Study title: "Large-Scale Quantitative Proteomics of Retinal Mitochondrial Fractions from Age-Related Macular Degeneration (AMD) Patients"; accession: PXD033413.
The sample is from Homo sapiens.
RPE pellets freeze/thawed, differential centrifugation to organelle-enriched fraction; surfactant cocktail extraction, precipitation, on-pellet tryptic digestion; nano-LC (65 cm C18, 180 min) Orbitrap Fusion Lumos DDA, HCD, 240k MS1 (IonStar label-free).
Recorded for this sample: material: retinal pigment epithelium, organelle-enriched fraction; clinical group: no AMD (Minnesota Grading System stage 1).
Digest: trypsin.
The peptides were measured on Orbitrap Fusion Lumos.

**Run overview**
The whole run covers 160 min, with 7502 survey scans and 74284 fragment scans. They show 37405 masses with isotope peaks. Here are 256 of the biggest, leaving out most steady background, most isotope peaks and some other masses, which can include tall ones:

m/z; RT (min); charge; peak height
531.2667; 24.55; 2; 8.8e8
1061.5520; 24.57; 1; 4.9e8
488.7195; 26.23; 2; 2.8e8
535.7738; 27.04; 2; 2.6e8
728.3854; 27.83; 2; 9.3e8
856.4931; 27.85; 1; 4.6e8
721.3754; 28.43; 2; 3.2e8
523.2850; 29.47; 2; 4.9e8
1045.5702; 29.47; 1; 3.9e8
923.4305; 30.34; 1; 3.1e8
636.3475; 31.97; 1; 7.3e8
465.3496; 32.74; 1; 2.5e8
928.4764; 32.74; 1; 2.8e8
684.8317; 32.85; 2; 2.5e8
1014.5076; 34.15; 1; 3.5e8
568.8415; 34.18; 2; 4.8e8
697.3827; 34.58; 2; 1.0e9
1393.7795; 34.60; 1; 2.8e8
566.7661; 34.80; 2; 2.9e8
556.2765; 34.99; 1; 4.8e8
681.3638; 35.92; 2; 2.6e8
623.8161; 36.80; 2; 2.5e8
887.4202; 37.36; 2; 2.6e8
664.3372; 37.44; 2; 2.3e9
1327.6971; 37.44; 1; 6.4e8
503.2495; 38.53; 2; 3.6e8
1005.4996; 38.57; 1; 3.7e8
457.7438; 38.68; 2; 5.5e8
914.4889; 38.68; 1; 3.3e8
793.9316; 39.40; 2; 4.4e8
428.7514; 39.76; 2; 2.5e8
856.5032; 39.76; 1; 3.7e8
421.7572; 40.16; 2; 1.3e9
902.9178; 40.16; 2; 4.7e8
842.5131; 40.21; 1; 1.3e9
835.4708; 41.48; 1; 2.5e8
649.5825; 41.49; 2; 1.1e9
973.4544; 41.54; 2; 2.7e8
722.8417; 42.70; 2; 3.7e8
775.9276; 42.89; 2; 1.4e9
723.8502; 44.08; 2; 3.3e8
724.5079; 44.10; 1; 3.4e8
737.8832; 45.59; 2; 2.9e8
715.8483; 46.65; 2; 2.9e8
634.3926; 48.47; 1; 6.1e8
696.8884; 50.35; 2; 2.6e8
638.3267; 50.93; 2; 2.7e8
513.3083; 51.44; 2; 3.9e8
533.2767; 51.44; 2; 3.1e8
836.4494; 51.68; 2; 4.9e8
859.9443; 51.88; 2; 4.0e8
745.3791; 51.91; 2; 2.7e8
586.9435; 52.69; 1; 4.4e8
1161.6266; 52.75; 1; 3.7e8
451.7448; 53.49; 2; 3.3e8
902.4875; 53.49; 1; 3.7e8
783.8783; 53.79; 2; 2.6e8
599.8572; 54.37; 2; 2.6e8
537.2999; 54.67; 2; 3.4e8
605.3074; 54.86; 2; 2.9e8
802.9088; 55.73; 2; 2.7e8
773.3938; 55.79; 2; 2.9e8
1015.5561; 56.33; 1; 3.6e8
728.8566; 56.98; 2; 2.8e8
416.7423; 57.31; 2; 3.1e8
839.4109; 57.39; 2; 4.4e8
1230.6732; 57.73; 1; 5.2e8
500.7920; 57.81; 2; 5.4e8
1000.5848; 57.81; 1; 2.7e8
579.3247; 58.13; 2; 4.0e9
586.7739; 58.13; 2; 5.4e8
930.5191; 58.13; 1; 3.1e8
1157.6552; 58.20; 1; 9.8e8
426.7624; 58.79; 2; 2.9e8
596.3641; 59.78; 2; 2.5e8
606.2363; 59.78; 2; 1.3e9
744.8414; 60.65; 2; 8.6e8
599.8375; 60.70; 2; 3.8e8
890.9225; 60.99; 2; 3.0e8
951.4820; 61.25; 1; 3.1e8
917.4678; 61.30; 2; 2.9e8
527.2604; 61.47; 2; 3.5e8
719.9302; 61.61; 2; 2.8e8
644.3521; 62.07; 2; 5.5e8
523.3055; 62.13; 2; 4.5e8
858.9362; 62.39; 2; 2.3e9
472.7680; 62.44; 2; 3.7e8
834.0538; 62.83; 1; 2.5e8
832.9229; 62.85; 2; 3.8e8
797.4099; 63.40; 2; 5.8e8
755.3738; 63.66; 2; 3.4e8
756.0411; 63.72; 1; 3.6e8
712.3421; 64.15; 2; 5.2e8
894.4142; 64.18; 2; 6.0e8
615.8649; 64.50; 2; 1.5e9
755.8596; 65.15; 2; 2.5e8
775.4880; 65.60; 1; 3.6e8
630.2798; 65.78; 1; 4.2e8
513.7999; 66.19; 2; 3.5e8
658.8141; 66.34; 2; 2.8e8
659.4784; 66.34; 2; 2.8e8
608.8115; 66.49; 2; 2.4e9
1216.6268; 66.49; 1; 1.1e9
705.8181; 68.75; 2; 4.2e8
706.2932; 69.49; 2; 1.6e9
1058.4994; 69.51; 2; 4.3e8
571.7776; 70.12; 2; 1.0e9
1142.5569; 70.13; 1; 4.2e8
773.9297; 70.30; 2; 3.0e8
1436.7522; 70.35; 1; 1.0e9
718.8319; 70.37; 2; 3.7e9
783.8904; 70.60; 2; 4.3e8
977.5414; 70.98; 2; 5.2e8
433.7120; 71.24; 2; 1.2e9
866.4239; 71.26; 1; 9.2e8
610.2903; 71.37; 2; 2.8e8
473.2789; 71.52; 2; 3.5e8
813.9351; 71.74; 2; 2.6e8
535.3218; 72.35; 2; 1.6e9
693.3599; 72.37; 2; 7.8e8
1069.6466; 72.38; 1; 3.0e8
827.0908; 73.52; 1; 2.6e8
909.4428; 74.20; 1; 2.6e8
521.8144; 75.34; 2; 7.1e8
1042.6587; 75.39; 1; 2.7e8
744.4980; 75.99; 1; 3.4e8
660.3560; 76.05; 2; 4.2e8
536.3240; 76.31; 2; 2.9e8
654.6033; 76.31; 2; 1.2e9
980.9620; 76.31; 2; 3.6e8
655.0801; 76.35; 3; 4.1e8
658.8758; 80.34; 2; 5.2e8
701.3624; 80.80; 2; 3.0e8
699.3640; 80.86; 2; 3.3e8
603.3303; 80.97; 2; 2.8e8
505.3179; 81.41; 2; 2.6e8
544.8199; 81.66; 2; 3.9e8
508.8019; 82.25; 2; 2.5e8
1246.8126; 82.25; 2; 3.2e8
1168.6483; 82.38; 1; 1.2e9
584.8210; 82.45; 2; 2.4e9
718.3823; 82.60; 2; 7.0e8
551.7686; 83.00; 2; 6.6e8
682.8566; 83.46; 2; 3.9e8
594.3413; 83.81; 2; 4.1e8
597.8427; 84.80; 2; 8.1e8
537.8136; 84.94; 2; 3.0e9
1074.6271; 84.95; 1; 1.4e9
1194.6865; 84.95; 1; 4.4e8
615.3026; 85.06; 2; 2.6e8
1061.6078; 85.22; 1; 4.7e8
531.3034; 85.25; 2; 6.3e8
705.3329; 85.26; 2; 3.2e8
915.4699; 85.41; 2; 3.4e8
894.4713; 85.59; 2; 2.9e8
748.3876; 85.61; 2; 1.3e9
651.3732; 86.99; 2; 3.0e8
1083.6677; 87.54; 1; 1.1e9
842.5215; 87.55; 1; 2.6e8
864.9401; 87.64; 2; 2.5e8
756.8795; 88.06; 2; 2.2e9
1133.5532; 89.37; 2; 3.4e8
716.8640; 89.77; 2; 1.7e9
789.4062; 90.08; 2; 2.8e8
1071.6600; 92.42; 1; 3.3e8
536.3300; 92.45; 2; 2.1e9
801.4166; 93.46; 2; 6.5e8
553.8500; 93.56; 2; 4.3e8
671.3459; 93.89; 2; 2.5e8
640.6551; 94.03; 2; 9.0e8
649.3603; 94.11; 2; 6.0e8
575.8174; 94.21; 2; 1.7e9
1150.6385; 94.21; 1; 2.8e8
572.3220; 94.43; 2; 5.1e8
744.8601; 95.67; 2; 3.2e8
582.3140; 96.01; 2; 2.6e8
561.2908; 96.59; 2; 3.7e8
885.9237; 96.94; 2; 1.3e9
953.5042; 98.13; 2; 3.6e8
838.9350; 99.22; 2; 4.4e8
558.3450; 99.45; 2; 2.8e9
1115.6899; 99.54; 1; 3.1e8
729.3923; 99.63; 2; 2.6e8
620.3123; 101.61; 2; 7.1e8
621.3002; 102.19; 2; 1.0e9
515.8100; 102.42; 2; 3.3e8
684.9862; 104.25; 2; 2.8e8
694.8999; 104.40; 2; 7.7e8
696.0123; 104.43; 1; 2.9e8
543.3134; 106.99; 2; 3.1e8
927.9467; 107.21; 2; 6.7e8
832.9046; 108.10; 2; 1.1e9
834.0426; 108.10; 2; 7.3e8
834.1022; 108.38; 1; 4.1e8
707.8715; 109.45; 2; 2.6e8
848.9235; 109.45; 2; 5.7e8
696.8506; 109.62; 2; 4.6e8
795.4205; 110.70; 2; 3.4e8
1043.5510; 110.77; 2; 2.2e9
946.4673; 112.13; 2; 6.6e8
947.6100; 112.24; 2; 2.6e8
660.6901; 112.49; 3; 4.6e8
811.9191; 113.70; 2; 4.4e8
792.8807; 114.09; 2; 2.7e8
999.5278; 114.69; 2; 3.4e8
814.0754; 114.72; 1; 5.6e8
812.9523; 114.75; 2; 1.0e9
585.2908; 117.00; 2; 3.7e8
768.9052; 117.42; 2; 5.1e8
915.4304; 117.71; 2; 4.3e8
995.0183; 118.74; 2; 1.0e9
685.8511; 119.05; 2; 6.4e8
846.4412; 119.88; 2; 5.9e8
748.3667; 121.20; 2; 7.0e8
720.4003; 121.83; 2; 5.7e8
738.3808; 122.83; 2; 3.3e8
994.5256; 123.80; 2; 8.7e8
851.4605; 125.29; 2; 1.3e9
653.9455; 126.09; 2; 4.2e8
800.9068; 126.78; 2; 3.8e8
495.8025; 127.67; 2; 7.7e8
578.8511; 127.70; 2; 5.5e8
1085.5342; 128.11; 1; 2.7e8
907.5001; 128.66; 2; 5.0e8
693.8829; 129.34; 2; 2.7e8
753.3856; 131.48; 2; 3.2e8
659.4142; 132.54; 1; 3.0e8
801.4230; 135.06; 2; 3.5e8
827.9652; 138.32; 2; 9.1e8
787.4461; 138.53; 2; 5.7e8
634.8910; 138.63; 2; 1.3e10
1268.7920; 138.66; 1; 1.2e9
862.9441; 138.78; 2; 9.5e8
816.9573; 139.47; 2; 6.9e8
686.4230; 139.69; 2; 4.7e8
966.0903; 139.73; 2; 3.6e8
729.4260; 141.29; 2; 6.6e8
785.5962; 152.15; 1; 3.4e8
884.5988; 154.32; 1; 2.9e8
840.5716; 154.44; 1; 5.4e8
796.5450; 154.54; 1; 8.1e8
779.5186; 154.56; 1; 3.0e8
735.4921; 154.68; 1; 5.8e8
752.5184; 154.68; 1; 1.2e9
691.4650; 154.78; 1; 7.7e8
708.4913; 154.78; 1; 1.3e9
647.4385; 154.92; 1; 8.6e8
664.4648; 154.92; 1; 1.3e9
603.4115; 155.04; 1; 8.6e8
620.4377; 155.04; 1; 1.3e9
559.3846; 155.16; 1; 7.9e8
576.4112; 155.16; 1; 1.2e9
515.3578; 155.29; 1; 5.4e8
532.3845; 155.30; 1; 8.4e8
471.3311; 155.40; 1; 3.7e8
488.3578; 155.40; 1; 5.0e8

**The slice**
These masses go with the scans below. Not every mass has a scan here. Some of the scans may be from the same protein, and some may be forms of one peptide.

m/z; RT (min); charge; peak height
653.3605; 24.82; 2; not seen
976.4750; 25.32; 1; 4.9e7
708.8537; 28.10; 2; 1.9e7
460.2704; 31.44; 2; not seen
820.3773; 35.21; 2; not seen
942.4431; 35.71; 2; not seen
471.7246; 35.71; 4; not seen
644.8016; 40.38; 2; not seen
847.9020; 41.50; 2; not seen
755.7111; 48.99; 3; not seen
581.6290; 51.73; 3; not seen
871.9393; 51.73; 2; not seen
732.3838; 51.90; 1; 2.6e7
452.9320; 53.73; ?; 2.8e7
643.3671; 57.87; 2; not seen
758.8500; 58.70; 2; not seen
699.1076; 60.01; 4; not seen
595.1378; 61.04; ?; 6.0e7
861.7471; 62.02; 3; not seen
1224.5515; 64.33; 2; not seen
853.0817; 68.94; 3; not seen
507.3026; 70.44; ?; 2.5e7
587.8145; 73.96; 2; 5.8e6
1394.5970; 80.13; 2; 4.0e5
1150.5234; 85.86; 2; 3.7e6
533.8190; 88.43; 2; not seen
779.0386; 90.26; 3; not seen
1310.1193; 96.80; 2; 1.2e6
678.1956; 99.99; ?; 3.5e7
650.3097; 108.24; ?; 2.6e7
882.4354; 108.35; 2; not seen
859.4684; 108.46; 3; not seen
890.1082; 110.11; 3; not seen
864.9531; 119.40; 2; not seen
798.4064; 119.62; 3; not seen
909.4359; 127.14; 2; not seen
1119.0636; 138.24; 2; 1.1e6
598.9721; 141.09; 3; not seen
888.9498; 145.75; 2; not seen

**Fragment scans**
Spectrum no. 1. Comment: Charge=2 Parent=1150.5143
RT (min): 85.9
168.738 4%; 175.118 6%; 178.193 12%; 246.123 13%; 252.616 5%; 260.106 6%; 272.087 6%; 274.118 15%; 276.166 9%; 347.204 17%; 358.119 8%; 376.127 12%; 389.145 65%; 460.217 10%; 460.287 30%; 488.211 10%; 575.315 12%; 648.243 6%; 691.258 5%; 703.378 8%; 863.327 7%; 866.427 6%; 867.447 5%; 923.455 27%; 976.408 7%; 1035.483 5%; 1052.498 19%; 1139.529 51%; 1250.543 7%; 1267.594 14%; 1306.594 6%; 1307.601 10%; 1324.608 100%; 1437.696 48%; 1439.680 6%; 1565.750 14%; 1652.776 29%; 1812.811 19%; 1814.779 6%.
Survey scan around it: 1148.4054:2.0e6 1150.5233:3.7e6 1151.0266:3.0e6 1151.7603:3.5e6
Fragment annotation: 175.118 = y1+, 276.166 = y2+, 347.204 = y3+, 460.287 = y4+, 575.315 = y5+, 703.378 = y6+, 866.427 = y7+, 923.455 = y8+, 1052.498 = y9+, 1139.529 = y10+, 1267.594 = y11+, 1324.608 = y12+, 1437.696 = y13+, 1565.750 = y14+, 1652.776 = y15+, 1812.811 = y16+, 274.118 = b2+, 389.145 = b3+, 488.211 = b4+, 648.243 = b5+, 863.327 = b7+, 976.408 = b8+, 1035.483 = y9-NH3+, 1306.594 = y12-H2O+, 246.123 = a2+, 460.217 = a4+, 260.106 = internal VC[+57.0215], 358.119 = internal C[+57.0215]SQ-H2O, 376.127 = internal C[+57.0215]SQ, 1307.601 = y12-H2O+ isotope
Best match: SWDVC[+57.0215]SQLGQSEGYQDLATR, probability 0.99
From: NBAS subunit of NRZ tethering complex (NBAS, A2RRP1)

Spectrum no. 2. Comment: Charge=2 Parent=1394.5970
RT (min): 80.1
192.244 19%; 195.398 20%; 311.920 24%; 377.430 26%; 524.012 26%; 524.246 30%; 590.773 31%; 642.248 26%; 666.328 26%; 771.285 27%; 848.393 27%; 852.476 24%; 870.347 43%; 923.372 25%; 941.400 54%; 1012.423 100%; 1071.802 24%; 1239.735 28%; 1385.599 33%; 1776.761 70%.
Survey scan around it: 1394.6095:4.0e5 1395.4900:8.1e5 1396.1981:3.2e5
Fragment annotation: 848.393 = y6+, 1776.761 = y14+, 642.248 = b5+, 771.285 = b6+, 870.347 = b7+, 941.400 = b8+, 1012.423 = b9+, 923.372 = b8-H2O+, 1385.599 = prec-H2O++
Best match: C[+57.0215]WAHSEVAAPC[+57.0215]ALENEDIC[+57.0215]QWNK, probability 0.90
From: GPI alpha-1,4-mannosyltransferase I, stabilizing subunit (PIGX, Q8TBF5)

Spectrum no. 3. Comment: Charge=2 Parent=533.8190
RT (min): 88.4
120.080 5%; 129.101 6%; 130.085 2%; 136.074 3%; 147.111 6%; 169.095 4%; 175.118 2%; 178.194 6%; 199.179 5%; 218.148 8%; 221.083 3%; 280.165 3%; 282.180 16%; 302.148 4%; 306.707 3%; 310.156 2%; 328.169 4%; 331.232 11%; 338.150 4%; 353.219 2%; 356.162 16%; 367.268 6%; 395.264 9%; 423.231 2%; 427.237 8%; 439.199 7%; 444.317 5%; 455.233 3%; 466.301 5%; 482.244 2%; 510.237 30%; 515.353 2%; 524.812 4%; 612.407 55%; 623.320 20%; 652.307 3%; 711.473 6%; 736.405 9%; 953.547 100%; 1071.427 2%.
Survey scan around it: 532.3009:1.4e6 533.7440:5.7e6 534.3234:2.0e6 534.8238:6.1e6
Fragment annotation: none
Best match: no confident match

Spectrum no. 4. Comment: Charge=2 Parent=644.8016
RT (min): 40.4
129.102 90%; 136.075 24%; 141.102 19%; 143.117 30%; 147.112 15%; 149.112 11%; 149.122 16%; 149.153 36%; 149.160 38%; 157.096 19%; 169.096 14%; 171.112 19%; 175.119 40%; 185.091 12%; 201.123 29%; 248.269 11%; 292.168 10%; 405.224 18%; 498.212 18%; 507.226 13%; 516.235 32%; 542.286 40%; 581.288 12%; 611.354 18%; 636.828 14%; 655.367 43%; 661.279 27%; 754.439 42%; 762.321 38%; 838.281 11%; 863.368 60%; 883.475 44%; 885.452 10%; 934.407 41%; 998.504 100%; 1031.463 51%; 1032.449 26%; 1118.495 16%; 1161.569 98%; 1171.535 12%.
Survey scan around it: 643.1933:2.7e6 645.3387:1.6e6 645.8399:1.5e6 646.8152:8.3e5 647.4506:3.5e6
Fragment annotation: 175.119 = y1+, 498.212 = y3+, 661.279 = y4+, 762.321 = y5+, 863.368 = y6+, 934.407 = y7+, 1031.463 = y8+, 516.235 = y8++, 1118.495 = y9+, 171.112 = b2+, 507.226 = y8-H2O++, 143.117 = a2+, 136.075 = imm(Y)
Best match: GLSPATTYYC[+57.0215]R, probability 0.99
From: Fibronectin type-III domain-containing protein 3A (FNDC3A, Q9Y2H6)
Probable second peptide in the scan: KYDEVLHMVR, charge 2, m/z 645.34; its peaks: 405.224 = y3+, 542.286 = y4+, 655.367 = y5+, 754.439 = y6+, 883.475 = y7+, 998.504 = y8+, 1161.569 = y9+

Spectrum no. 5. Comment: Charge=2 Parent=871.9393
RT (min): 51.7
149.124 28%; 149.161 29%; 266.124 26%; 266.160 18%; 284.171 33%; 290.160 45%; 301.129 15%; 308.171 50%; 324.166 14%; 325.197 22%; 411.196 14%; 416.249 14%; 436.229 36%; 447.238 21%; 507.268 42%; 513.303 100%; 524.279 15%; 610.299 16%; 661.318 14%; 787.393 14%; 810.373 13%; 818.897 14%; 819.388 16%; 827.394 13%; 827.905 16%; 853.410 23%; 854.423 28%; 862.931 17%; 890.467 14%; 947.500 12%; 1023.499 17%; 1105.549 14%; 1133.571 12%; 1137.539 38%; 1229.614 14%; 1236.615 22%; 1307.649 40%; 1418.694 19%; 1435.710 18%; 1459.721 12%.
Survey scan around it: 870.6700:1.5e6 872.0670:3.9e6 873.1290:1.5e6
Fragment annotation: 284.171 = y2+, 447.238 = y3+, 610.299 = y4+, 853.410 = y6+, 1023.499 = y8+, 1137.539 = y9+, 1236.615 = y10+, 1307.649 = y11+, 1435.710 = y12+, 308.171 = b3+, 436.229 = b4+, 507.268 = b5+, 890.467 = b9+, 947.500 = b10+, 1133.571 = b11+, 1459.721 = b13+, 266.160 = y2-H2O+, 1418.694 = y12-NH3+, 290.160 = b3-H2O+, 862.931 = prec-H2O++, 266.124 = internal HQ, 301.129 = internal YH
Best match: GLHQAVNGLGWYYHK, probability 0.99
From: Protein sel-1 homolog 3 (SEL1L3, Q68CR1)
Probable second peptide in the scan: SVHSLISDFKDPPTAK, charge 2, m/z 871.46; its peaks: 324.166 = b3+, 411.196 = b4+, 416.249 = y4+, 513.303 = y5+, 524.279 = b5+, 1105.549 = y10+, 1229.614 = b11+

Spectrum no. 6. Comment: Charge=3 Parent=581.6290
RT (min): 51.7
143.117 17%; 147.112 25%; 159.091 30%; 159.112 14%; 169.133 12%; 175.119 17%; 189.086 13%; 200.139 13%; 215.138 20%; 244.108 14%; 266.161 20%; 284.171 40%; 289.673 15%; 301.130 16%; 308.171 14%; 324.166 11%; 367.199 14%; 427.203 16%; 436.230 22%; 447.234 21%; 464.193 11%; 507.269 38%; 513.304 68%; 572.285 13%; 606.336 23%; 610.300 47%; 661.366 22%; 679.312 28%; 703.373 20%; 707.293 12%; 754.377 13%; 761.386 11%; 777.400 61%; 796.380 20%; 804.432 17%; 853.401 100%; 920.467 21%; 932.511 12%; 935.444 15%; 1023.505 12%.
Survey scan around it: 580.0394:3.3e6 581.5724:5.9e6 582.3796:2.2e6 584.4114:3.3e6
The same neutral mass as scan 5, in a different charge state and at about the same time. Shared peaks include that scan's b3+, b4+, b5+, y2+, y3+, y4+, y6+ and y8+.
Fragment annotation: 147.112 = y1+, 284.171 = y2+, 447.234 = y3+, 610.300 = y4+, 796.380 = y5+, 853.401 = y6+, 427.203 = y6++, 1023.505 = y8+, 308.171 = b3+, 436.230 = b4+, 507.269 = b5+, 606.336 = b6+, 777.400 = b8+, 266.161 = y2-H2O+, 143.117 = a2+, 244.108 = internal GW, 301.130 = internal YH, 464.193 = internal YYH, 159.091 = imm(W)
Best match: GLHQAVNGLGWYYHK, probability 0.99
From: Protein sel-1 homolog 3 (SEL1L3, Q68CR1)

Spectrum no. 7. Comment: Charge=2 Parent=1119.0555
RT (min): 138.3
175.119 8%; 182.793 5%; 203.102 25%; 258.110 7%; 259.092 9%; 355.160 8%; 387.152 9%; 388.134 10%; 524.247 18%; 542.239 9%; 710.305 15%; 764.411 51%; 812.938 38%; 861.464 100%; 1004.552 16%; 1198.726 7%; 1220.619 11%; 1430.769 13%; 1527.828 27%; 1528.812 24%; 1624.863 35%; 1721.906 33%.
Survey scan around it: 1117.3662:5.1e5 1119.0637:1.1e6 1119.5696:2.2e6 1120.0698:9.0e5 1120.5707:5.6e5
Fragment annotation: 175.119 = y1+, 524.247 = y4+, 1220.619 = y11+, 1430.769 = y13+, 764.411 = y14++, 1624.863 = y15+, 812.938 = y15++, 1721.906 = y16+, 861.464 = y16++, 258.110 = b3+, 387.152 = b4+, 710.305 = b7+, 1527.828 = b15+, 259.092 = internal EE, 388.134 = internal EEE
Best match: GAEEEPPPPLQAVLVADSFDR, probability 0.99
From: Translation initiation factor eIF2B subunit epsilon (EIF2B5, Q13144)

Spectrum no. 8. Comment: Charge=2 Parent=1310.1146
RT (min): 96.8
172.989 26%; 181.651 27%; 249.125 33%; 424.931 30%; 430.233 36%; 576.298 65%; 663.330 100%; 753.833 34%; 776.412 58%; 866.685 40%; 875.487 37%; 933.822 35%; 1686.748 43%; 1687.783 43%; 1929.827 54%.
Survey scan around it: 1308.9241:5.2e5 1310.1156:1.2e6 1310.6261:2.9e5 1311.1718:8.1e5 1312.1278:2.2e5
Fragment annotation: 576.298 = y5+, 663.330 = y6+, 776.412 = y7+, 875.487 = y8+, 1686.748 = y15+, 1929.827 = y17+, 249.125 = b2+
Best match: FTSQLLDQGTSQC[+57.0215]YDVLSSDVQK, probability 0.90
From: Dihydroxyacetone phosphate acyltransferase (GNPAT, O15228)

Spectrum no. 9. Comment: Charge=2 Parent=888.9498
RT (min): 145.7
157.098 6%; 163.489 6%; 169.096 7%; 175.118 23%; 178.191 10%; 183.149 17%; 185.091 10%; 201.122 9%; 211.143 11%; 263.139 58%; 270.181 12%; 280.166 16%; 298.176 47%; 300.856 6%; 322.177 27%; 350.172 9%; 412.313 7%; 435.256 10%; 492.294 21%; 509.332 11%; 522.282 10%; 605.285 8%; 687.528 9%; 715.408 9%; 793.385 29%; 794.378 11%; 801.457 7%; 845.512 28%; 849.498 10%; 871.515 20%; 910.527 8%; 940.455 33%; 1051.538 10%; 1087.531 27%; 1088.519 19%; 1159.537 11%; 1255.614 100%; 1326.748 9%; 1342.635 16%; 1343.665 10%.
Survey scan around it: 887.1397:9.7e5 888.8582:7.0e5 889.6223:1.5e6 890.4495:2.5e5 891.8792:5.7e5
Fragment annotation: 175.118 = y1+, 492.294 = y4+, 793.385 = y7+, 940.455 = y8+, 1087.531 = y9+, 1255.614 = y11+, 322.177 = b3+, 435.256 = b4+, 1342.635 = b13+, 157.098 = internal SP-CO, 169.096 = internal PA, 183.149 = internal LP-CO, 185.091 = internal SP, 201.122 = internal LS, 211.143 = internal LP, 280.166 = internal PLS-H2O, 298.176 = internal PLS
Best match: [-18.0106]-ELPLSPAFFGEDGIFR, probability 0.75
From: Pre-B-cell leukemia transcription factor-interacting protein 1 (PBXIP1, Q96AQ6), if the peptide is right

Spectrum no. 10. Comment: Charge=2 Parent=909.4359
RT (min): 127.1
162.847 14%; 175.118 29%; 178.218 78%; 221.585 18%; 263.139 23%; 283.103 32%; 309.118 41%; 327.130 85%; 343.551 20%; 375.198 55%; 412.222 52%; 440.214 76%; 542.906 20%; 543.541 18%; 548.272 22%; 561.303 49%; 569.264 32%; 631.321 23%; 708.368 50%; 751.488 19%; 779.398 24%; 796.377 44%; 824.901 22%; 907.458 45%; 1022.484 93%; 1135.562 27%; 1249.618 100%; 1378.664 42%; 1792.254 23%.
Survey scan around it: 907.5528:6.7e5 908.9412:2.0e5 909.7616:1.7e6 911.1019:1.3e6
Fragment annotation: 175.118 = y1+, 375.198 = y3+, 561.303 = y5+, 708.368 = y6+, 779.398 = y7+, 907.458 = y8+, 1022.484 = y9+, 1135.562 = y10+, 1249.618 = y11+, 1378.664 = y12+, 327.130 = b3+, 440.214 = b4+, 569.264 = b5+, 796.377 = b7+, 309.118 = b3-H2O+, 412.222 = a4+
Best match: [-17.0265]-QTNLENLDQAFSVAER, probability 0.99
From: Plectin (PLEC, Q15149)

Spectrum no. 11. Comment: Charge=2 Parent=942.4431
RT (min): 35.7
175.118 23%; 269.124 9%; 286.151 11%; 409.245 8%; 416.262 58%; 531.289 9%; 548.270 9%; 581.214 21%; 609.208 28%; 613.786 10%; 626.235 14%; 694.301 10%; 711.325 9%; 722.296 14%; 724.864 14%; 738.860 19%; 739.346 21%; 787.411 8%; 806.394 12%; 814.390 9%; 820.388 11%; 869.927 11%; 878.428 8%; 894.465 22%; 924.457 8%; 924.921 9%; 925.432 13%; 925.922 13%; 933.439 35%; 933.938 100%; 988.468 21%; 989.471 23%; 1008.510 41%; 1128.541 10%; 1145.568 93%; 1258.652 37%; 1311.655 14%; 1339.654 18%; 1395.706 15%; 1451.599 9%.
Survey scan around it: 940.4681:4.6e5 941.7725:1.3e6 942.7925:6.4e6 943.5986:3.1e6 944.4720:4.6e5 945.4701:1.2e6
Fragment annotation: 175.118 = y1+, 416.262 = y3+, 531.289 = y4+, 894.465 = y7+, 1008.510 = y8+, 1145.568 = y9+, 1258.652 = y10+, 1395.706 = y11+, 626.235 = b5+, 286.151 = y2-NH3+, 1128.541 = y9-NH3+, 609.208 = b5-NH3+, 722.296 = b6-NH3+, 1451.599 = b12-NH3+, 933.439 = prec-H2O++, 933.938 = prec-NH3++
Best match: QEAC[+57.0215]HLHNSYLDLQR, probability 0.99
From: Protein sel-1 homolog 3 (SEL1L3, Q68CR1)

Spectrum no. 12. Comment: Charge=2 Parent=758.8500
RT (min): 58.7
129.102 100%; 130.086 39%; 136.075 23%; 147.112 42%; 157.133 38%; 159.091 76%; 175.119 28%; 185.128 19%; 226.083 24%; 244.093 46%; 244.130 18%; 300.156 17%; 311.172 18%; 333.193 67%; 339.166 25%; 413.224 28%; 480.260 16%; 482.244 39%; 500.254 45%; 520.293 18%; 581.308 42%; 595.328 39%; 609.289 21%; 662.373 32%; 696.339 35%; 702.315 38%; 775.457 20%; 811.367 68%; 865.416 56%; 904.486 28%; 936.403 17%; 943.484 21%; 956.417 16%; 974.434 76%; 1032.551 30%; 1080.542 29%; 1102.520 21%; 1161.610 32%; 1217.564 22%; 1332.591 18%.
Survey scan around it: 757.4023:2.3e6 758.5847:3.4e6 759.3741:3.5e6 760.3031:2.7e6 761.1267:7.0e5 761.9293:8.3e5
Fragment annotation: 147.112 = y1+, 333.193 = y2+, 480.260 = y3+, 581.308 = y4+, 696.339 = y5+, 811.367 = y6+, 974.434 = y7+, 1102.520 = y8+, 1217.564 = y9+, 609.289 = y9++, 1332.591 = y10+, 702.315 = y11++, 185.128 = b2+, 300.156 = b3+, 936.403 = b8+, 129.102 = y1-H2O+, 130.086 = y1-NH3+, 956.417 = y7-H2O+, 157.133 = a2+, 244.130 = internal DK, 136.075 = imm(Y), 159.091 = imm(W)
Best match: IADDKYN[+0.9840]DTFWK, probability 0.99
From: Endoplasmin (HSP90B1, P14625)

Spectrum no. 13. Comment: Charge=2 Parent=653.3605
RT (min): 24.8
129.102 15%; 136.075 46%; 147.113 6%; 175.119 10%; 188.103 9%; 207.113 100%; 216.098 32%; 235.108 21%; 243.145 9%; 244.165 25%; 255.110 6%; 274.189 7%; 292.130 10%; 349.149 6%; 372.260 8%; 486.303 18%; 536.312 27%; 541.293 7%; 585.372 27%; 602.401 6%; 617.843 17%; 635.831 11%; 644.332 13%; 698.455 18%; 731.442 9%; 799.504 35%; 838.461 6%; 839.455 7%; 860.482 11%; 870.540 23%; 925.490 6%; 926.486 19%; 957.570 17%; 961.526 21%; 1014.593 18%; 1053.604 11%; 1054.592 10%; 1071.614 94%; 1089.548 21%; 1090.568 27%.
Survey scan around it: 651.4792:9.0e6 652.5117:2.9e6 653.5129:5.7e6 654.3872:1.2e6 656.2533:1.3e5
Fragment annotation: 147.113 = y1+, 244.165 = y2+, 372.260 = y3+, 486.303 = y4+, 585.372 = y5+, 698.455 = y6+, 799.504 = y7+, 870.540 = y8+, 957.570 = y9+, 1014.593 = y10+, 1071.614 = y11+, 536.312 = y11++, 617.843 = y12++, 235.108 = b2+, 292.130 = b3+, 349.149 = b4+, 129.102 = y1-H2O+, 1053.604 = y11-H2O+, 1054.592 = y11-NH3+, 207.113 = a2+, 216.098 = internal GSA, 243.145 = internal NK, 136.075 = imm(Y)
Best match: AYGGSATIVNKPK, probability 0.99
From: Transmembrane and coiled-coil domain protein 3 (TMCC3, Q9ULS5)

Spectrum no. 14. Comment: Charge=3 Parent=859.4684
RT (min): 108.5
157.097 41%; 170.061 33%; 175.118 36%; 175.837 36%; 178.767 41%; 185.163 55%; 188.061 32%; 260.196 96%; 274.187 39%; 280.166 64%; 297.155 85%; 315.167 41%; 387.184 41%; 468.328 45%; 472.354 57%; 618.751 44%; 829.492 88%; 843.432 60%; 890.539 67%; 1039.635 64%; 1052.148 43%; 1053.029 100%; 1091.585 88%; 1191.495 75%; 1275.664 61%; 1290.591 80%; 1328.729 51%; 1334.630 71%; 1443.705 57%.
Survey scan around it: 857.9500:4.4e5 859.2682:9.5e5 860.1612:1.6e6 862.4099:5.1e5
Fragment annotation: 260.196 = y2+, 472.354 = y4+, 890.539 = y8+, 468.328 = b4+, 829.492 = b7+, 1039.635 = b9+, 1328.729 = b12+, 1053.029 = b19++, 274.187 = b5-H2O++, 185.163 = a2+
Best match: LVVRPYTPISSDDDKGFVDLVIK, probability 0.90
From: NADH-cytochrome b5 reductase 3 (CYB5R3, P00387)

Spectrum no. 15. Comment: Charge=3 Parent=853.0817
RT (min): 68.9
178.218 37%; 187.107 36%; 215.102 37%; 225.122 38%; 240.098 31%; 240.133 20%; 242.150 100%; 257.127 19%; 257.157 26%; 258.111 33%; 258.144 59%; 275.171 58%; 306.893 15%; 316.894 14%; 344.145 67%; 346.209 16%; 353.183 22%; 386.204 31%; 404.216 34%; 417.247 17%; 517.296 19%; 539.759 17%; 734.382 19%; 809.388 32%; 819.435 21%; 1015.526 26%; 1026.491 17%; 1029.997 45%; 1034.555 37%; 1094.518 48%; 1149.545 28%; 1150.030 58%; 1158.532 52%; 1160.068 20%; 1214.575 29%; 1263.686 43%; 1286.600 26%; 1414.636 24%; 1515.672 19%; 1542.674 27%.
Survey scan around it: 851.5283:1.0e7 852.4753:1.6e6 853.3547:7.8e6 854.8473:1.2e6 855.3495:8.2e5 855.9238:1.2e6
Fragment annotation: 275.171 = y2+, 404.216 = y3+, 517.296 = y4+, 1015.526 = y8+, 1029.997 = y17++, 1094.518 = y18++, 1158.532 = y19++, 242.150 = b2+, 258.144 = y2-NH3+, 386.204 = y3-H2O+, 1149.545 = y19-H2O++, 1150.030 = y19-NH3++, 225.122 = b2-NH3+, 353.183 = b3-NH3+
Best match: LQQEGSENERIEELQEQLEQK, probability 0.90
From: Protein Hook homolog 1 (HOOK1, Q9UJC3)

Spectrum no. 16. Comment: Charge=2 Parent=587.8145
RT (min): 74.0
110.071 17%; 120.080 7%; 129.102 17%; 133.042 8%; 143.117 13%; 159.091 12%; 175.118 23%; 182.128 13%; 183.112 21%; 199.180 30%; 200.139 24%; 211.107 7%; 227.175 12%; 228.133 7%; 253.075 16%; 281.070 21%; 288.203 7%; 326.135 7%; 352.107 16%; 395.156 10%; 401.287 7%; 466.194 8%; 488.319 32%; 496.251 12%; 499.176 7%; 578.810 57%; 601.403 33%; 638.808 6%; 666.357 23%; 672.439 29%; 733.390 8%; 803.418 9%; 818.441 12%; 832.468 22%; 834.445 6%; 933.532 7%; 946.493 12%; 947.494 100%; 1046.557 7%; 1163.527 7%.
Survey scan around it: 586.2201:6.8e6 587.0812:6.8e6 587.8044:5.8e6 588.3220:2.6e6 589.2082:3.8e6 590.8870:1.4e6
Fragment annotation: 175.118 = y1+, 288.203 = y2+, 401.287 = y3+, 488.319 = y4+, 601.403 = y5+, 672.439 = y6+, 832.468 = y7+, 947.494 = y8+, 1046.557 = y9+, 228.133 = b2+, 211.107 = b2-NH3+, 326.135 = b3-NH3+, 200.139 = a2+, 578.810 = prec-H2O++, 199.180 = internal LI-CO, 227.175 = internal LI, 133.042 = imm(C(cam))
Best match: QVDC[+57.0215]ALSLIR, probability 0.99
From: NBAS subunit of NRZ tethering complex (NBAS, A2RRP1)

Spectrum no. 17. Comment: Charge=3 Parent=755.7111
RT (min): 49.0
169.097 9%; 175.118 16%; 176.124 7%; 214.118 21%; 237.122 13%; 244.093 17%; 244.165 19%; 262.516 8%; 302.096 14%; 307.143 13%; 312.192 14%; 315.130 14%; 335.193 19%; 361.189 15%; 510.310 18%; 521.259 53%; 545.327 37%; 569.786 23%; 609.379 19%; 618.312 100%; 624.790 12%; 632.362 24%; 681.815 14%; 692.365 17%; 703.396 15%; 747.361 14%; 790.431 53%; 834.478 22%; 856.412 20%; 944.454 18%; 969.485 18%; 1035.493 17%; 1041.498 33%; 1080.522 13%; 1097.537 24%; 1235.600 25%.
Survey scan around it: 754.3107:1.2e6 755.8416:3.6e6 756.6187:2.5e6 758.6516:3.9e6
Fragment annotation: 335.193 = y3+, 545.327 = y5+, 632.362 = y6+, 703.396 = y7+, 790.431 = y8+, 214.118 = b2+, 361.189 = b3+, 624.790 = b11++, 681.815 = b12++, 944.454 = y18-NH3++, 244.093 = internal EGG, 312.192 = internal PLT
Best match: VNFQIHHEGGENISASPLTSK, probability 0.90
From: NBAS subunit of NRZ tethering complex (NBAS, A2RRP1)

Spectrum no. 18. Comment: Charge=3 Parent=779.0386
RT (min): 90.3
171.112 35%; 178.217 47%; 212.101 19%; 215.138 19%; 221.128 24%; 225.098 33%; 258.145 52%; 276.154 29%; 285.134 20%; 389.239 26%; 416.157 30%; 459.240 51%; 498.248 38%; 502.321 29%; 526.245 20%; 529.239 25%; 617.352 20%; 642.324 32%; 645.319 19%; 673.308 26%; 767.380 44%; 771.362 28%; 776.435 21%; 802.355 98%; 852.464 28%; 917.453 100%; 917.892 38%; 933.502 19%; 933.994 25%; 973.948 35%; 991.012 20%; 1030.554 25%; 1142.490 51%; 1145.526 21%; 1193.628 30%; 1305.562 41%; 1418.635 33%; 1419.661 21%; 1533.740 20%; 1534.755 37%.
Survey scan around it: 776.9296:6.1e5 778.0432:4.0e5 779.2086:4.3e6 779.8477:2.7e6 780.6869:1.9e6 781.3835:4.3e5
Fragment annotation: 276.154 = y2+, 389.239 = y3+, 502.321 = y4+, 617.352 = y5+, 459.240 = y7++, 1030.554 = y8+, 1193.628 = y9+, 1533.740 = y12+, 767.380 = y12++, 171.112 = b2+, 526.245 = b5+, 673.308 = b6+, 802.355 = b7+, 1142.490 = b10+, 1305.562 = b11+, 1418.635 = b12+, 973.948 = b16++, 258.145 = y2-H2O+, 1419.661 = y11-NH3+, 498.248 = a5+, 645.319 = a6+, 212.101 = internal PN, 225.098 = internal SH, 285.134 = internal HF, 416.157 = internal HYD, 529.239 = internal IHYD, 1534.755 = y12+ isotope
Best match: VAMSHFEPNEYIHYDLLEK, probability 0.99
From: Aconitate hydratase, mitochondrial (ACO2, Q99798)

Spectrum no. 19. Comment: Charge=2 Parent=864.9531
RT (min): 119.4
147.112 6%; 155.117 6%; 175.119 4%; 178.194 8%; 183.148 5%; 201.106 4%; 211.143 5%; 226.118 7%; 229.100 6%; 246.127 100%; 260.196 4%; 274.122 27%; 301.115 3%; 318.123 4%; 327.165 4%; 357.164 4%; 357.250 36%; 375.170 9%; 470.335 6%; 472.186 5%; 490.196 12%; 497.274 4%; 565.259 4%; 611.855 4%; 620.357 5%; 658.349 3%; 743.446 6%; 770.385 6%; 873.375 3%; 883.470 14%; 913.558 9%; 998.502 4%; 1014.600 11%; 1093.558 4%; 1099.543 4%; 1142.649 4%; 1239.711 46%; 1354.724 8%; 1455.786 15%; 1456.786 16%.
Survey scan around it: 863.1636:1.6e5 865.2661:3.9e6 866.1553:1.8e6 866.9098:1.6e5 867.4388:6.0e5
Fragment annotation: 147.112 = y1+, 260.196 = y2+, 357.250 = y3+, 470.335 = y4+, 743.446 = y6+, 913.558 = y8+, 1014.600 = y9+, 1142.649 = y10+, 1239.711 = y11+, 620.357 = y11++, 1354.724 = y12+, 1455.786 = y13+, 274.122 = b2+, 375.170 = b3+, 490.196 = b4+, 873.375 = b8+, 472.186 = b4-H2O+, 246.127 = a2+, 183.148 = internal LP-CO, 211.143 = internal LP, 226.118 = internal PQ, 327.165 = internal PQT, 497.274 = internal PQTGL, 1456.786 = y13+ isotope
Best match: C[+57.0215]ITDPQTGLC[+57.0215]LLPLK, probability 0.99
From: Plectin (PLEC, Q15149)

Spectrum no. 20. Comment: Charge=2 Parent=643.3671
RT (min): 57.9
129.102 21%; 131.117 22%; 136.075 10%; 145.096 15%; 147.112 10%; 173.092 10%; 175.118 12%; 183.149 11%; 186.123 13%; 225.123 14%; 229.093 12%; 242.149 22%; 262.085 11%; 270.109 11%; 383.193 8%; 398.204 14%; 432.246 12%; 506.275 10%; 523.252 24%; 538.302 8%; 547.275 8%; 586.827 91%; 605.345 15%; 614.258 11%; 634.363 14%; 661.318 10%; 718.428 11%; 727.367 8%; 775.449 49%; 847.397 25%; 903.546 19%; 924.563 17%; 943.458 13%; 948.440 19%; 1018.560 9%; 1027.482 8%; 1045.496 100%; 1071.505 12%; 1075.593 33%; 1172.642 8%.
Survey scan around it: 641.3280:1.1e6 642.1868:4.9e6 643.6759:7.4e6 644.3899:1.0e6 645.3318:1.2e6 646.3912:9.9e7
Fragment annotation: 175.118 = y1+, 506.275 = y4+, 605.345 = y5+, 718.428 = y6+, 775.449 = y7+, 903.546 = y8+, 1075.593 = y10+, 538.302 = y10++, 1172.642 = y11+, 586.827 = y11++, 383.193 = b4+, 183.149 = a2+, 634.363 = prec-H2O++, 270.109 = internal PGD, 398.204 = internal PGDK
Best match: LPGDKGLVLMSR, probability 0.99
From: Calnexin (CANX, P27824)
Probable second peptide in the scan: LQPTWNDLGDK, charge 2, m/z 643.82; its peaks: 147.112 = y1+, 242.149 = b2+, 432.246 = y4+, 547.275 = y5+, 661.318 = y6+, 847.397 = y7+, 948.440 = y8+, 1045.496 = y9+

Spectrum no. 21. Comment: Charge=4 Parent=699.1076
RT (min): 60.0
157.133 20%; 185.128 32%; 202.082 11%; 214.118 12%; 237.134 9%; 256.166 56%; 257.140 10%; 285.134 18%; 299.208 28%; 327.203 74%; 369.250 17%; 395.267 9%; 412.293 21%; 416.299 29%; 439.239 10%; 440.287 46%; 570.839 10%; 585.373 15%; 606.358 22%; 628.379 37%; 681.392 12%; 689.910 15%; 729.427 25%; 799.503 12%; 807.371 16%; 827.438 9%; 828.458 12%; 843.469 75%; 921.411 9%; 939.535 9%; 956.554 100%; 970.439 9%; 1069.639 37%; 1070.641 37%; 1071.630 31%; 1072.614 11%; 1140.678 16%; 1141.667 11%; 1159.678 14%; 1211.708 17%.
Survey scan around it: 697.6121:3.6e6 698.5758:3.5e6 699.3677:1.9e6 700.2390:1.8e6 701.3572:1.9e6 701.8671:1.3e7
Fragment annotation: 585.373 = y5+, 799.503 = y7+, 1071.630 = y11+
Best match: N[+0.9840]SLEEFRPEASARAYGGSATIVNKPK, probability 0.50; else NSLEEFRPEASARAYGGSATIVNKPK picked at isotope +1, probability 0.05
From: Transmembrane and coiled-coil domain protein 3 (TMCC3, Q9ULS5), if the peptide is right

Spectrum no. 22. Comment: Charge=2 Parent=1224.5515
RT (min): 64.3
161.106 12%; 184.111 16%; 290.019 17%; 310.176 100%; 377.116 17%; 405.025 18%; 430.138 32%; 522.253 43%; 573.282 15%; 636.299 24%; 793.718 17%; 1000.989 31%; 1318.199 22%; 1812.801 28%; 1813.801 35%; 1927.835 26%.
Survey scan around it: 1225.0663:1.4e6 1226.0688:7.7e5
Fragment annotation: 310.176 = y2+, 522.253 = y4+, 636.299 = y5+, 1000.989 = y17++, 377.116 = b3+, 1812.801 = b16+, 430.138 = b4-H2O+, 1813.801 = b16+ isotope
Best match: C[+57.0215]ESAPGC[+57.0215]GVWQRPVIDNPN[+0.9840]YK, probability 0.90
From: Calnexin (CANX, P27824)

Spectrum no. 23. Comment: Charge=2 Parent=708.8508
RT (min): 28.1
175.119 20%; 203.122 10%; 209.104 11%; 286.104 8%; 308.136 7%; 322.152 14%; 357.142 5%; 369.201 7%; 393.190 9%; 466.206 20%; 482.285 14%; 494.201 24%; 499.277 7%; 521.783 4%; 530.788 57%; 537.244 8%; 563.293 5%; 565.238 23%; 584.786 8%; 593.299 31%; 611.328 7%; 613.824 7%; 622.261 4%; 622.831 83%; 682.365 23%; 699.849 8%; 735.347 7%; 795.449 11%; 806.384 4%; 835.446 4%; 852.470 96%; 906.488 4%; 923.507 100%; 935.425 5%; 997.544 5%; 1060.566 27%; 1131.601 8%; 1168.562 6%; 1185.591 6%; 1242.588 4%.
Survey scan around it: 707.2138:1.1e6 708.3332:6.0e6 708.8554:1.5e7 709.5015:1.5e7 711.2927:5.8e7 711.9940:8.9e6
Fragment annotation: 175.119 = y1+, 369.201 = y3+, 482.285 = y4+, 611.328 = y5+, 682.365 = y6+, 795.449 = y7+, 852.470 = y8+, 923.507 = y9+, 1060.566 = y10+, 530.788 = y10++, 1131.601 = y11+, 622.831 = y12++, 286.104 = b3+, 357.142 = b4+, 494.201 = b5+, 565.238 = b6+, 622.261 = b7+, 735.347 = b8+, 806.384 = b9+, 935.425 = b10+, 1242.588 = b13+, 835.446 = y8-NH3+, 906.488 = y9-NH3+, 521.783 = y10-H2O++, 613.824 = y12-H2O++, 466.206 = a5+, 537.244 = a6+, 699.849 = prec-H2O++, 209.104 = internal AH, 322.152 = internal P[+15.9949]AH, 393.190 = internal P[+15.9949]AHA, 563.293 = internal P[+15.9949]AHAGL
Best match: GDP[+15.9949]AHAGLAELGHR, probability 0.90
From: Pre-B-cell leukemia transcription factor-interacting protein 1 (PBXIP1, Q96AQ6)

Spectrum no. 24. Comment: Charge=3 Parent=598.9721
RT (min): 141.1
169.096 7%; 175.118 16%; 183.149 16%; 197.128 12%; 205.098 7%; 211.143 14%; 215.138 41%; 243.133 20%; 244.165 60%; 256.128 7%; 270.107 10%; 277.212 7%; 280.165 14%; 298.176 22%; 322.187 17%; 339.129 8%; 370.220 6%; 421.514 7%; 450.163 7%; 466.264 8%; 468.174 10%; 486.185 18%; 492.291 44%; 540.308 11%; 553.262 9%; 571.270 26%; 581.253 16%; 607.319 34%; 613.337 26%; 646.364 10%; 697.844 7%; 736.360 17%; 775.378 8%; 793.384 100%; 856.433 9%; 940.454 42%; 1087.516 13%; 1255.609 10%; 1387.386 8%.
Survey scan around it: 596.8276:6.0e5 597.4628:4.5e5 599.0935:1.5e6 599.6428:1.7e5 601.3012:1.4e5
Fragment annotation: 175.118 = y1+, 322.187 = y2+, 492.291 = y4+, 607.319 = y5+, 736.360 = y6+, 793.384 = y7+, 940.454 = y8+, 1087.516 = y9+, 1255.609 = y11+, 243.133 = b2+, 540.308 = b5+, 775.378 = y7-H2O+, 571.270 = y10-NH3++, 215.138 = a2+, 169.096 = internal PA, 183.149 = internal LP-CO, 205.098 = internal FG, 211.143 = internal LP, 256.128 = internal SPA, 280.165 = internal PLS-H2O, 298.176 = internal PLS, 466.264 = internal PLSPA, 613.337 = internal PLSPAF
Best match: ELPLSPAFFGEDGIFR, probability 0.99
From: Pre-B-cell leukemia transcription factor-interacting protein 1 (PBXIP1, Q96AQ6)

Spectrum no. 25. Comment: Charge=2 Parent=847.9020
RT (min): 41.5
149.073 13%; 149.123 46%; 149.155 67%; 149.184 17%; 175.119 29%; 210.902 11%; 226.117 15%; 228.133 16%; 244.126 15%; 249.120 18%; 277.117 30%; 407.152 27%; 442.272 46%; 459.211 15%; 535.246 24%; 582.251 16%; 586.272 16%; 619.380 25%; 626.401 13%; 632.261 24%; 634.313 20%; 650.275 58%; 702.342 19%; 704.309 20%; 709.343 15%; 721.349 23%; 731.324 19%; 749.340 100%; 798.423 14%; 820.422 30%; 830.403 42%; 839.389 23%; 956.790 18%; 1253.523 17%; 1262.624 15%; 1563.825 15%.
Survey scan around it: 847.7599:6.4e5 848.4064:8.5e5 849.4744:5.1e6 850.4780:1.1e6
Fragment annotation: none
Best match: no peptide assigned

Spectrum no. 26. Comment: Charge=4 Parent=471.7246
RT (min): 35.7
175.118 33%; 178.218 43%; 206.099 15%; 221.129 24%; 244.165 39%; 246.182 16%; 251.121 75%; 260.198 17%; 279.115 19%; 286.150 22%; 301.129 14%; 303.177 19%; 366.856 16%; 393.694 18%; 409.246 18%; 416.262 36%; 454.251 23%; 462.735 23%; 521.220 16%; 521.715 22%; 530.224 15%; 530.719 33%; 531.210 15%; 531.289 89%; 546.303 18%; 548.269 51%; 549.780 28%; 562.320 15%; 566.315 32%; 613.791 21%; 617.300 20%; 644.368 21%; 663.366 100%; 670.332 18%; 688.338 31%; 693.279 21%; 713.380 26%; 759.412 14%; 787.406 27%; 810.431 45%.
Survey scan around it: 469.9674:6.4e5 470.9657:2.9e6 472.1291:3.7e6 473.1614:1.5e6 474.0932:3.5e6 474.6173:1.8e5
Same neutral mass as scan 11, in a different charge state and at about the same time. Shared peaks include that scan's y1+, y3+ and y4+.
Fragment annotation: 175.118 = y1+, 303.177 = y2+, 416.262 = y3+, 531.289 = y4+, 644.368 = y5+, 286.150 = y2-NH3+, 530.224 = b9-H2O++, 530.719 = b9-NH3++
Best match: QEAC[+57.0215]HLHNSYLDLQR, probability 0.90
From: Protein sel-1 homolog 3 (SEL1L3, Q68CR1)

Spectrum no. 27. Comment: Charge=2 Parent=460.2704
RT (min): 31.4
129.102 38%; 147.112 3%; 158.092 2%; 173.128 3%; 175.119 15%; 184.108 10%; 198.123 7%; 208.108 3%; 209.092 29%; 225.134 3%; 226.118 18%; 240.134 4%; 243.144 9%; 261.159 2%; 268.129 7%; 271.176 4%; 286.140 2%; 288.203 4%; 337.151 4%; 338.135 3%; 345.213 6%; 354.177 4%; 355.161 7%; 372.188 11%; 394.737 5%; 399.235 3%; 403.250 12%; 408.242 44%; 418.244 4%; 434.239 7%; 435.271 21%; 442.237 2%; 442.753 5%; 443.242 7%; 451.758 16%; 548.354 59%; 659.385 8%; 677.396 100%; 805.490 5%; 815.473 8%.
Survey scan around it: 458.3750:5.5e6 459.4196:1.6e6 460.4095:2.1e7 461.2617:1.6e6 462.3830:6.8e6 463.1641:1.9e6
Fragment annotation: 175.119 = y1+, 288.203 = y2+, 435.271 = y3+, 548.354 = y4+, 677.396 = y5+, 805.490 = y6+, 403.250 = y6++, 243.144 = b2+, 372.188 = b3+, 158.092 = y1-NH3+, 271.176 = y2-NH3+, 418.244 = y3-NH3+, 659.385 = y5-H2O+, 394.737 = y6-NH3++, 225.134 = b2-H2O+, 226.118 = b2-NH3+, 354.177 = b3-H2O+, 355.161 = b3-NH3+, 451.758 = prec-NH3++, 261.159 = internal IF
Best match: NKEIFLR, probability 0.99
From: Endoplasmin (HSP90B1, P14625) (or a close relative)

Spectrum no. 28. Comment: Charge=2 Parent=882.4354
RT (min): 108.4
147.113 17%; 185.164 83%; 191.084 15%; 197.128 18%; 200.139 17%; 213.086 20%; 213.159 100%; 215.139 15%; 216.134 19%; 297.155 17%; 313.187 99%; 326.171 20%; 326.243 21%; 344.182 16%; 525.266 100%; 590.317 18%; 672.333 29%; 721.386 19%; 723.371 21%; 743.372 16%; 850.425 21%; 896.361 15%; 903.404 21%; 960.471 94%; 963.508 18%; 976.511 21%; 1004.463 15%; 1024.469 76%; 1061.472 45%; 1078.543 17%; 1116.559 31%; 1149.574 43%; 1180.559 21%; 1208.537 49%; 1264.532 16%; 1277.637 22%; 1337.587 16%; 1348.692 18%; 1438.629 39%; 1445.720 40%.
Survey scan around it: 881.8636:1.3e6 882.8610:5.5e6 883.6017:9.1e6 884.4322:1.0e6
Fragment annotation: none
Best match: unidentified
Some peaks fit a peptide that may have been co-isolated: SMTPAQADLEFLENAK, charge 2, m/z 882.93; its peaks: 147.113 = y1+, 721.386 = y6+, 850.425 = y7+, 1078.543 = y9+, 1149.574 = y10+, 1277.637 = y11+, 1445.720 = y13+

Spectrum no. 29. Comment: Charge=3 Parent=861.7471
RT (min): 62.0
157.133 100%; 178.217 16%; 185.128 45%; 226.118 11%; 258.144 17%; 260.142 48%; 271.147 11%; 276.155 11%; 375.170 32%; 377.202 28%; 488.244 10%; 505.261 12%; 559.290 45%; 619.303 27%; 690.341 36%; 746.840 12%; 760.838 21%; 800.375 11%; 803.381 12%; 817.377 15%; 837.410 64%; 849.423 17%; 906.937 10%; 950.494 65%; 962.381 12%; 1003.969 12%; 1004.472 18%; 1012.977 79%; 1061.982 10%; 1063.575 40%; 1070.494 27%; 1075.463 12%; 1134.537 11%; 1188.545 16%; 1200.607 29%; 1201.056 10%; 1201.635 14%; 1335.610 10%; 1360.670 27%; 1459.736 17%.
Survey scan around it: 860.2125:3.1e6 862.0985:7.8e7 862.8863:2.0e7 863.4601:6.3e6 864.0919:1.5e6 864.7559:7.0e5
Fragment annotation: 276.155 = y2+, 377.202 = y3+, 505.261 = y4+, 619.303 = y5+, 690.341 = y6+, 837.410 = y7+, 950.494 = y8+, 1063.575 = y9+, 1360.670 = y11+, 1459.736 = y12+, 849.423 = y14++, 906.937 = y15++, 1012.977 = y17++, 1070.494 = y18++, 1134.537 = y19++, 800.375 = y20+++, 185.128 = b2+, 559.290 = b5+, 760.838 = b13++, 817.377 = b14++, 258.144 = y2-H2O+, 1003.969 = y17-H2O++, 1004.472 = y17-NH3++, 1061.982 = y18-NH3++, 271.147 = b5-H2O++, 157.133 = a2+, 260.142 = internal MK, 375.170 = internal MKD
Best match: AIMKDPDDHTVC[+57.0215]HLLFANQTEK, probability 0.99
From: NADH-cytochrome b5 reductase 3 (CYB5R3, P00387)

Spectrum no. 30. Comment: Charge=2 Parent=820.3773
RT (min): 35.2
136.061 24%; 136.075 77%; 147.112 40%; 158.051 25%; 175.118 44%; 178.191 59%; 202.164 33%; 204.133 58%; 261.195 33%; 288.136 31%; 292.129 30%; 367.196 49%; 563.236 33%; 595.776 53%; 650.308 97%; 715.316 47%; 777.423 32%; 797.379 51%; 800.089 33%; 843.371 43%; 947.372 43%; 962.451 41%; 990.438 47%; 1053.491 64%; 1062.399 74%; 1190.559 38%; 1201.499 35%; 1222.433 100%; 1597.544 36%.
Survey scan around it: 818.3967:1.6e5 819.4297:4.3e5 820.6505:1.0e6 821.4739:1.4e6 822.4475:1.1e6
Fragment annotation: 147.112 = y1+, 204.133 = y2+, 367.196 = y3+, 650.308 = y6+, 797.379 = y7+, 1053.491 = y10+, 1190.559 = y11+, 595.776 = y11++, 715.316 = b8+, 843.371 = b9+, 990.438 = b10+, 292.129 = internal YGA, 136.075 = imm(Y)
Best match: ASYGAHGAQFPDAYGK, probability 0.99
From: Transmembrane protein 256 (TMEM256, Q8N2U0)

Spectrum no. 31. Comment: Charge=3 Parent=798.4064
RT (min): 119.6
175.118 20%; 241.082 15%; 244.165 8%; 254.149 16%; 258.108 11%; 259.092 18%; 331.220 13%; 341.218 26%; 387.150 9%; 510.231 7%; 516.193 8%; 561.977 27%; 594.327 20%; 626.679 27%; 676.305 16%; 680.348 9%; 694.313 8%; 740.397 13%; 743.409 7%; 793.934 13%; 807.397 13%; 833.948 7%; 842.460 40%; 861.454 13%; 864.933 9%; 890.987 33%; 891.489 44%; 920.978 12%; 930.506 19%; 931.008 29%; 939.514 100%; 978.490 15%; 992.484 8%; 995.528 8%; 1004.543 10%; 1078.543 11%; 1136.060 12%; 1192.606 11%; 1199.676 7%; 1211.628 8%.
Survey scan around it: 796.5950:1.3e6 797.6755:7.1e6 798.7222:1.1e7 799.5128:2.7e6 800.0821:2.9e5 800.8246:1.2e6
Against scan 7, the neutral mass is about 156.10 Da heavier. The peaks in common include scan 7's b3+, b4+ and y1+. Moved by the same mass, divided by the ion's charge: scan 7's y4+ to 680.348 (y5+ here), y14++ to 842.460 (y15++ here), y15++ to 890.987 (y16++ here), y16++ to 939.514 (y17++ here).
Fragment annotation: 175.118 = y1+, 331.220 = y2+, 680.348 = y5+, 793.934 = y14++, 842.460 = y15++, 890.987 = y16++, 939.514 = y17++, 258.108 = b3+, 387.150 = b4+, 516.193 = b5+, 833.948 = y15-NH3++, 930.506 = y17-H2O++, 931.008 = y17-NH3++, 995.528 = y18-NH3++, 241.082 = internal EE-H2O, 259.092 = internal EE, 891.489 = y16++ isotope
Best match: GAEEEPPPPLQAVLVADSFDRR, probability 0.90
From: Translation initiation factor eIF2B subunit epsilon (EIF2B5, Q13144)

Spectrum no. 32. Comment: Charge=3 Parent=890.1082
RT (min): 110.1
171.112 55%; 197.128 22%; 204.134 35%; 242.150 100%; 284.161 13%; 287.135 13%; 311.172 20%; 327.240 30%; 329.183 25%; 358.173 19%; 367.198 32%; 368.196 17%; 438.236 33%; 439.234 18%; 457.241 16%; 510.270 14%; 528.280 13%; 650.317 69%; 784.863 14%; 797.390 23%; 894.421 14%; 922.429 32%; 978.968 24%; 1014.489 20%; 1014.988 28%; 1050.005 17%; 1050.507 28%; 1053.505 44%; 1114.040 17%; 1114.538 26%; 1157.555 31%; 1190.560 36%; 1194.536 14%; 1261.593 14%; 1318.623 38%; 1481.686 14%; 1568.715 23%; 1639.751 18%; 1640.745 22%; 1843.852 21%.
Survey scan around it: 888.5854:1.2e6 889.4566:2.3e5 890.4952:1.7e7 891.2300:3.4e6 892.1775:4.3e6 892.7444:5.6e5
Relative to scan 30, the neutral mass is about 1028.56 Da heavier. Shared peaks include scan 30's y2+, y3+, y6+, y7+, y10+ and y11+.
Fragment annotation: 204.134 = y2+, 367.198 = y3+, 438.236 = y4+, 650.317 = y6+, 797.390 = y7+, 1053.505 = y10+, 1190.560 = y11+, 1261.593 = y12+, 1318.623 = y13+, 1481.686 = y14+, 1568.715 = y15+, 784.863 = y15++, 1639.751 = y16+, 1843.852 = y18+, 922.429 = y18++, 978.968 = y19++, 1014.489 = y20++, 1050.005 = y21++, 1114.040 = y23++, 1157.555 = y24++, 171.112 = b2+, 242.150 = b3+, 287.135 = internal SGAA, 329.183 = internal GALS, 1014.988 = y20++ isotope, 1050.507 = y21++ isotope, 1114.538 = y23++ isotope, 1640.745 = y16+ isotope
Best match: LGALSGAAALGFASYGAHGAQFPDAYGK, probability 0.99
From: Transmembrane protein 256 (TMEM256, Q8N2U0)

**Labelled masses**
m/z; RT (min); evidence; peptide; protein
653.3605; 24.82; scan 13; AYGGSATIVNKPK; TMCC3
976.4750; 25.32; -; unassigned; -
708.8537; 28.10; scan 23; GDP[+15.9949]AHAGLAELGHR; PBXIP1
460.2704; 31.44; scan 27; NKEIFLR; HSP90B1 (or a close relative)
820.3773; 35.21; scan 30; ASYGAHGAQFPDAYGK; TMEM256
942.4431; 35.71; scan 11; QEAC[+57.0215]HLHNSYLDLQR; SEL1L3
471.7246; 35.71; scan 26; QEAC[+57.0215]HLHNSYLDLQR; SEL1L3
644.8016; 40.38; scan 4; GLSPATTYYC[+57.0215]R; FNDC3A
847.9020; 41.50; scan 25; unassigned; -
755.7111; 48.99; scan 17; VNFQIHHEGGENISASPLTSK; NBAS
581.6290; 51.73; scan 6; GLHQAVNGLGWYYHK; SEL1L3
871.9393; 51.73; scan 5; GLHQAVNGLGWYYHK; SEL1L3
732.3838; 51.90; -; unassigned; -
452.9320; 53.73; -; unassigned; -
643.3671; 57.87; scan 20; LPGDKGLVLMSR; CANX
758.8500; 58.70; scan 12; IADDKYN[+0.9840]DTFWK; HSP90B1
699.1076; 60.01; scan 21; N[+0.9840]SLEEFRPEASARAYGGSATIVNKPK (only a guess); TMCC3, if the peptide is right
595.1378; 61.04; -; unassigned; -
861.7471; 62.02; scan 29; AIMKDPDDHTVC[+57.0215]HLLFANQTEK; CYB5R3
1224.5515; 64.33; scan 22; C[+57.0215]ESAPGC[+57.0215]GVWQRPVIDNPN[+0.9840]YK; CANX
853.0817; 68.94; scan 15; LQQEGSENERIEELQEQLEQK; HOOK1
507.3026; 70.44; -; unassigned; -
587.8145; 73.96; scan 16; QVDC[+57.0215]ALSLIR; NBAS
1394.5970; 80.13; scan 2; C[+57.0215]WAHSEVAAPC[+57.0215]ALENEDIC[+57.0215]QWNK; PIGX
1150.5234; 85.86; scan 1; SWDVC[+57.0215]SQLGQSEGYQDLATR; NBAS
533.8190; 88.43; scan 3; unassigned; -
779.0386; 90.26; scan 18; VAMSHFEPNEYIHYDLLEK; ACO2
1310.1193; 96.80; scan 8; FTSQLLDQGTSQC[+57.0215]YDVLSSDVQK; GNPAT
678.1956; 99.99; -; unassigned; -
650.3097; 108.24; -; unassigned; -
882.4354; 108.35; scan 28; unassigned; -
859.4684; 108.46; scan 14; LVVRPYTPISSDDDKGFVDLVIK; CYB5R3
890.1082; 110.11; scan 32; LGALSGAAALGFASYGAHGAQFPDAYGK; TMEM256
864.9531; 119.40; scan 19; C[+57.0215]ITDPQTGLC[+57.0215]LLPLK; PLEC
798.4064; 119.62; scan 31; GAEEEPPPPLQAVLVADSFDRR; EIF2B5
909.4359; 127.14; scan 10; [-17.0265]-QTNLENLDQAFSVAER; PLEC
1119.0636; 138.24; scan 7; GAEEEPPPPLQAVLVADSFDR; EIF2B5
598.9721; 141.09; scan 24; ELPLSPAFFGEDGIFR; PBXIP1
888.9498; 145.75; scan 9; [-18.0106]-ELPLSPAFFGEDGIFR (uncertain); PBXIP1, if the peptide is right

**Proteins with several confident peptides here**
- Scans 1, 16 and 17: 3 peptides of NBAS subunit of NRZ tethering complex (NBAS, A2RRP1). These scans cover residues 859-868, 1315-1334 and 1369-1389 of its 2371 residues.
- Scans 5, 6, 11 and 26: 2 peptides of Protein sel-1 homolog 3 (SEL1L3, Q68CR1). These scans cover residues 472-486 and 761-775 of its 1132 residues.
- Scans 7 and 31: 2 peptides of Translation initiation factor eIF2B subunit epsilon (EIF2B5, Q13144). These scans cover residues 34-55 of its 721 residues.
- Scans 10 and 19: 2 peptides of Plectin (PLEC, Q15149). These scans cover residues 350-365 and 4245-4259 of its 4684 residues.
- Scans 12 and 27: 2 peptides of Endoplasmin (HSP90B1, P14625). These scans cover residues 96-102 and 475-486 of its 803 residues. 1 of the peptides could also come from a close relative.
- Scans 14 and 29: 2 peptides of NADH-cytochrome b5 reductase 3 (CYB5R3, P00387). These scans cover residues 89-111 and 193-214 of its 301 residues.
- Scans 20 and 22: 2 peptides of Calnexin (CANX, P27824). These scans cover residues 114-125 and 360-380 of its 592 residues.
- Scans 23 and 24: 2 peptides of Pre-B-cell leukemia transcription factor-interacting protein 1 (PBXIP1, Q96AQ6). These scans cover residues 422-435 and 635-650 of its 731 residues. Scan 9 may belong here too.
- Scans 30 and 32: 2 peptides of Transmembrane protein 256 (TMEM256, Q8N2U0). These scans cover residues 11-38 of its 113 residues.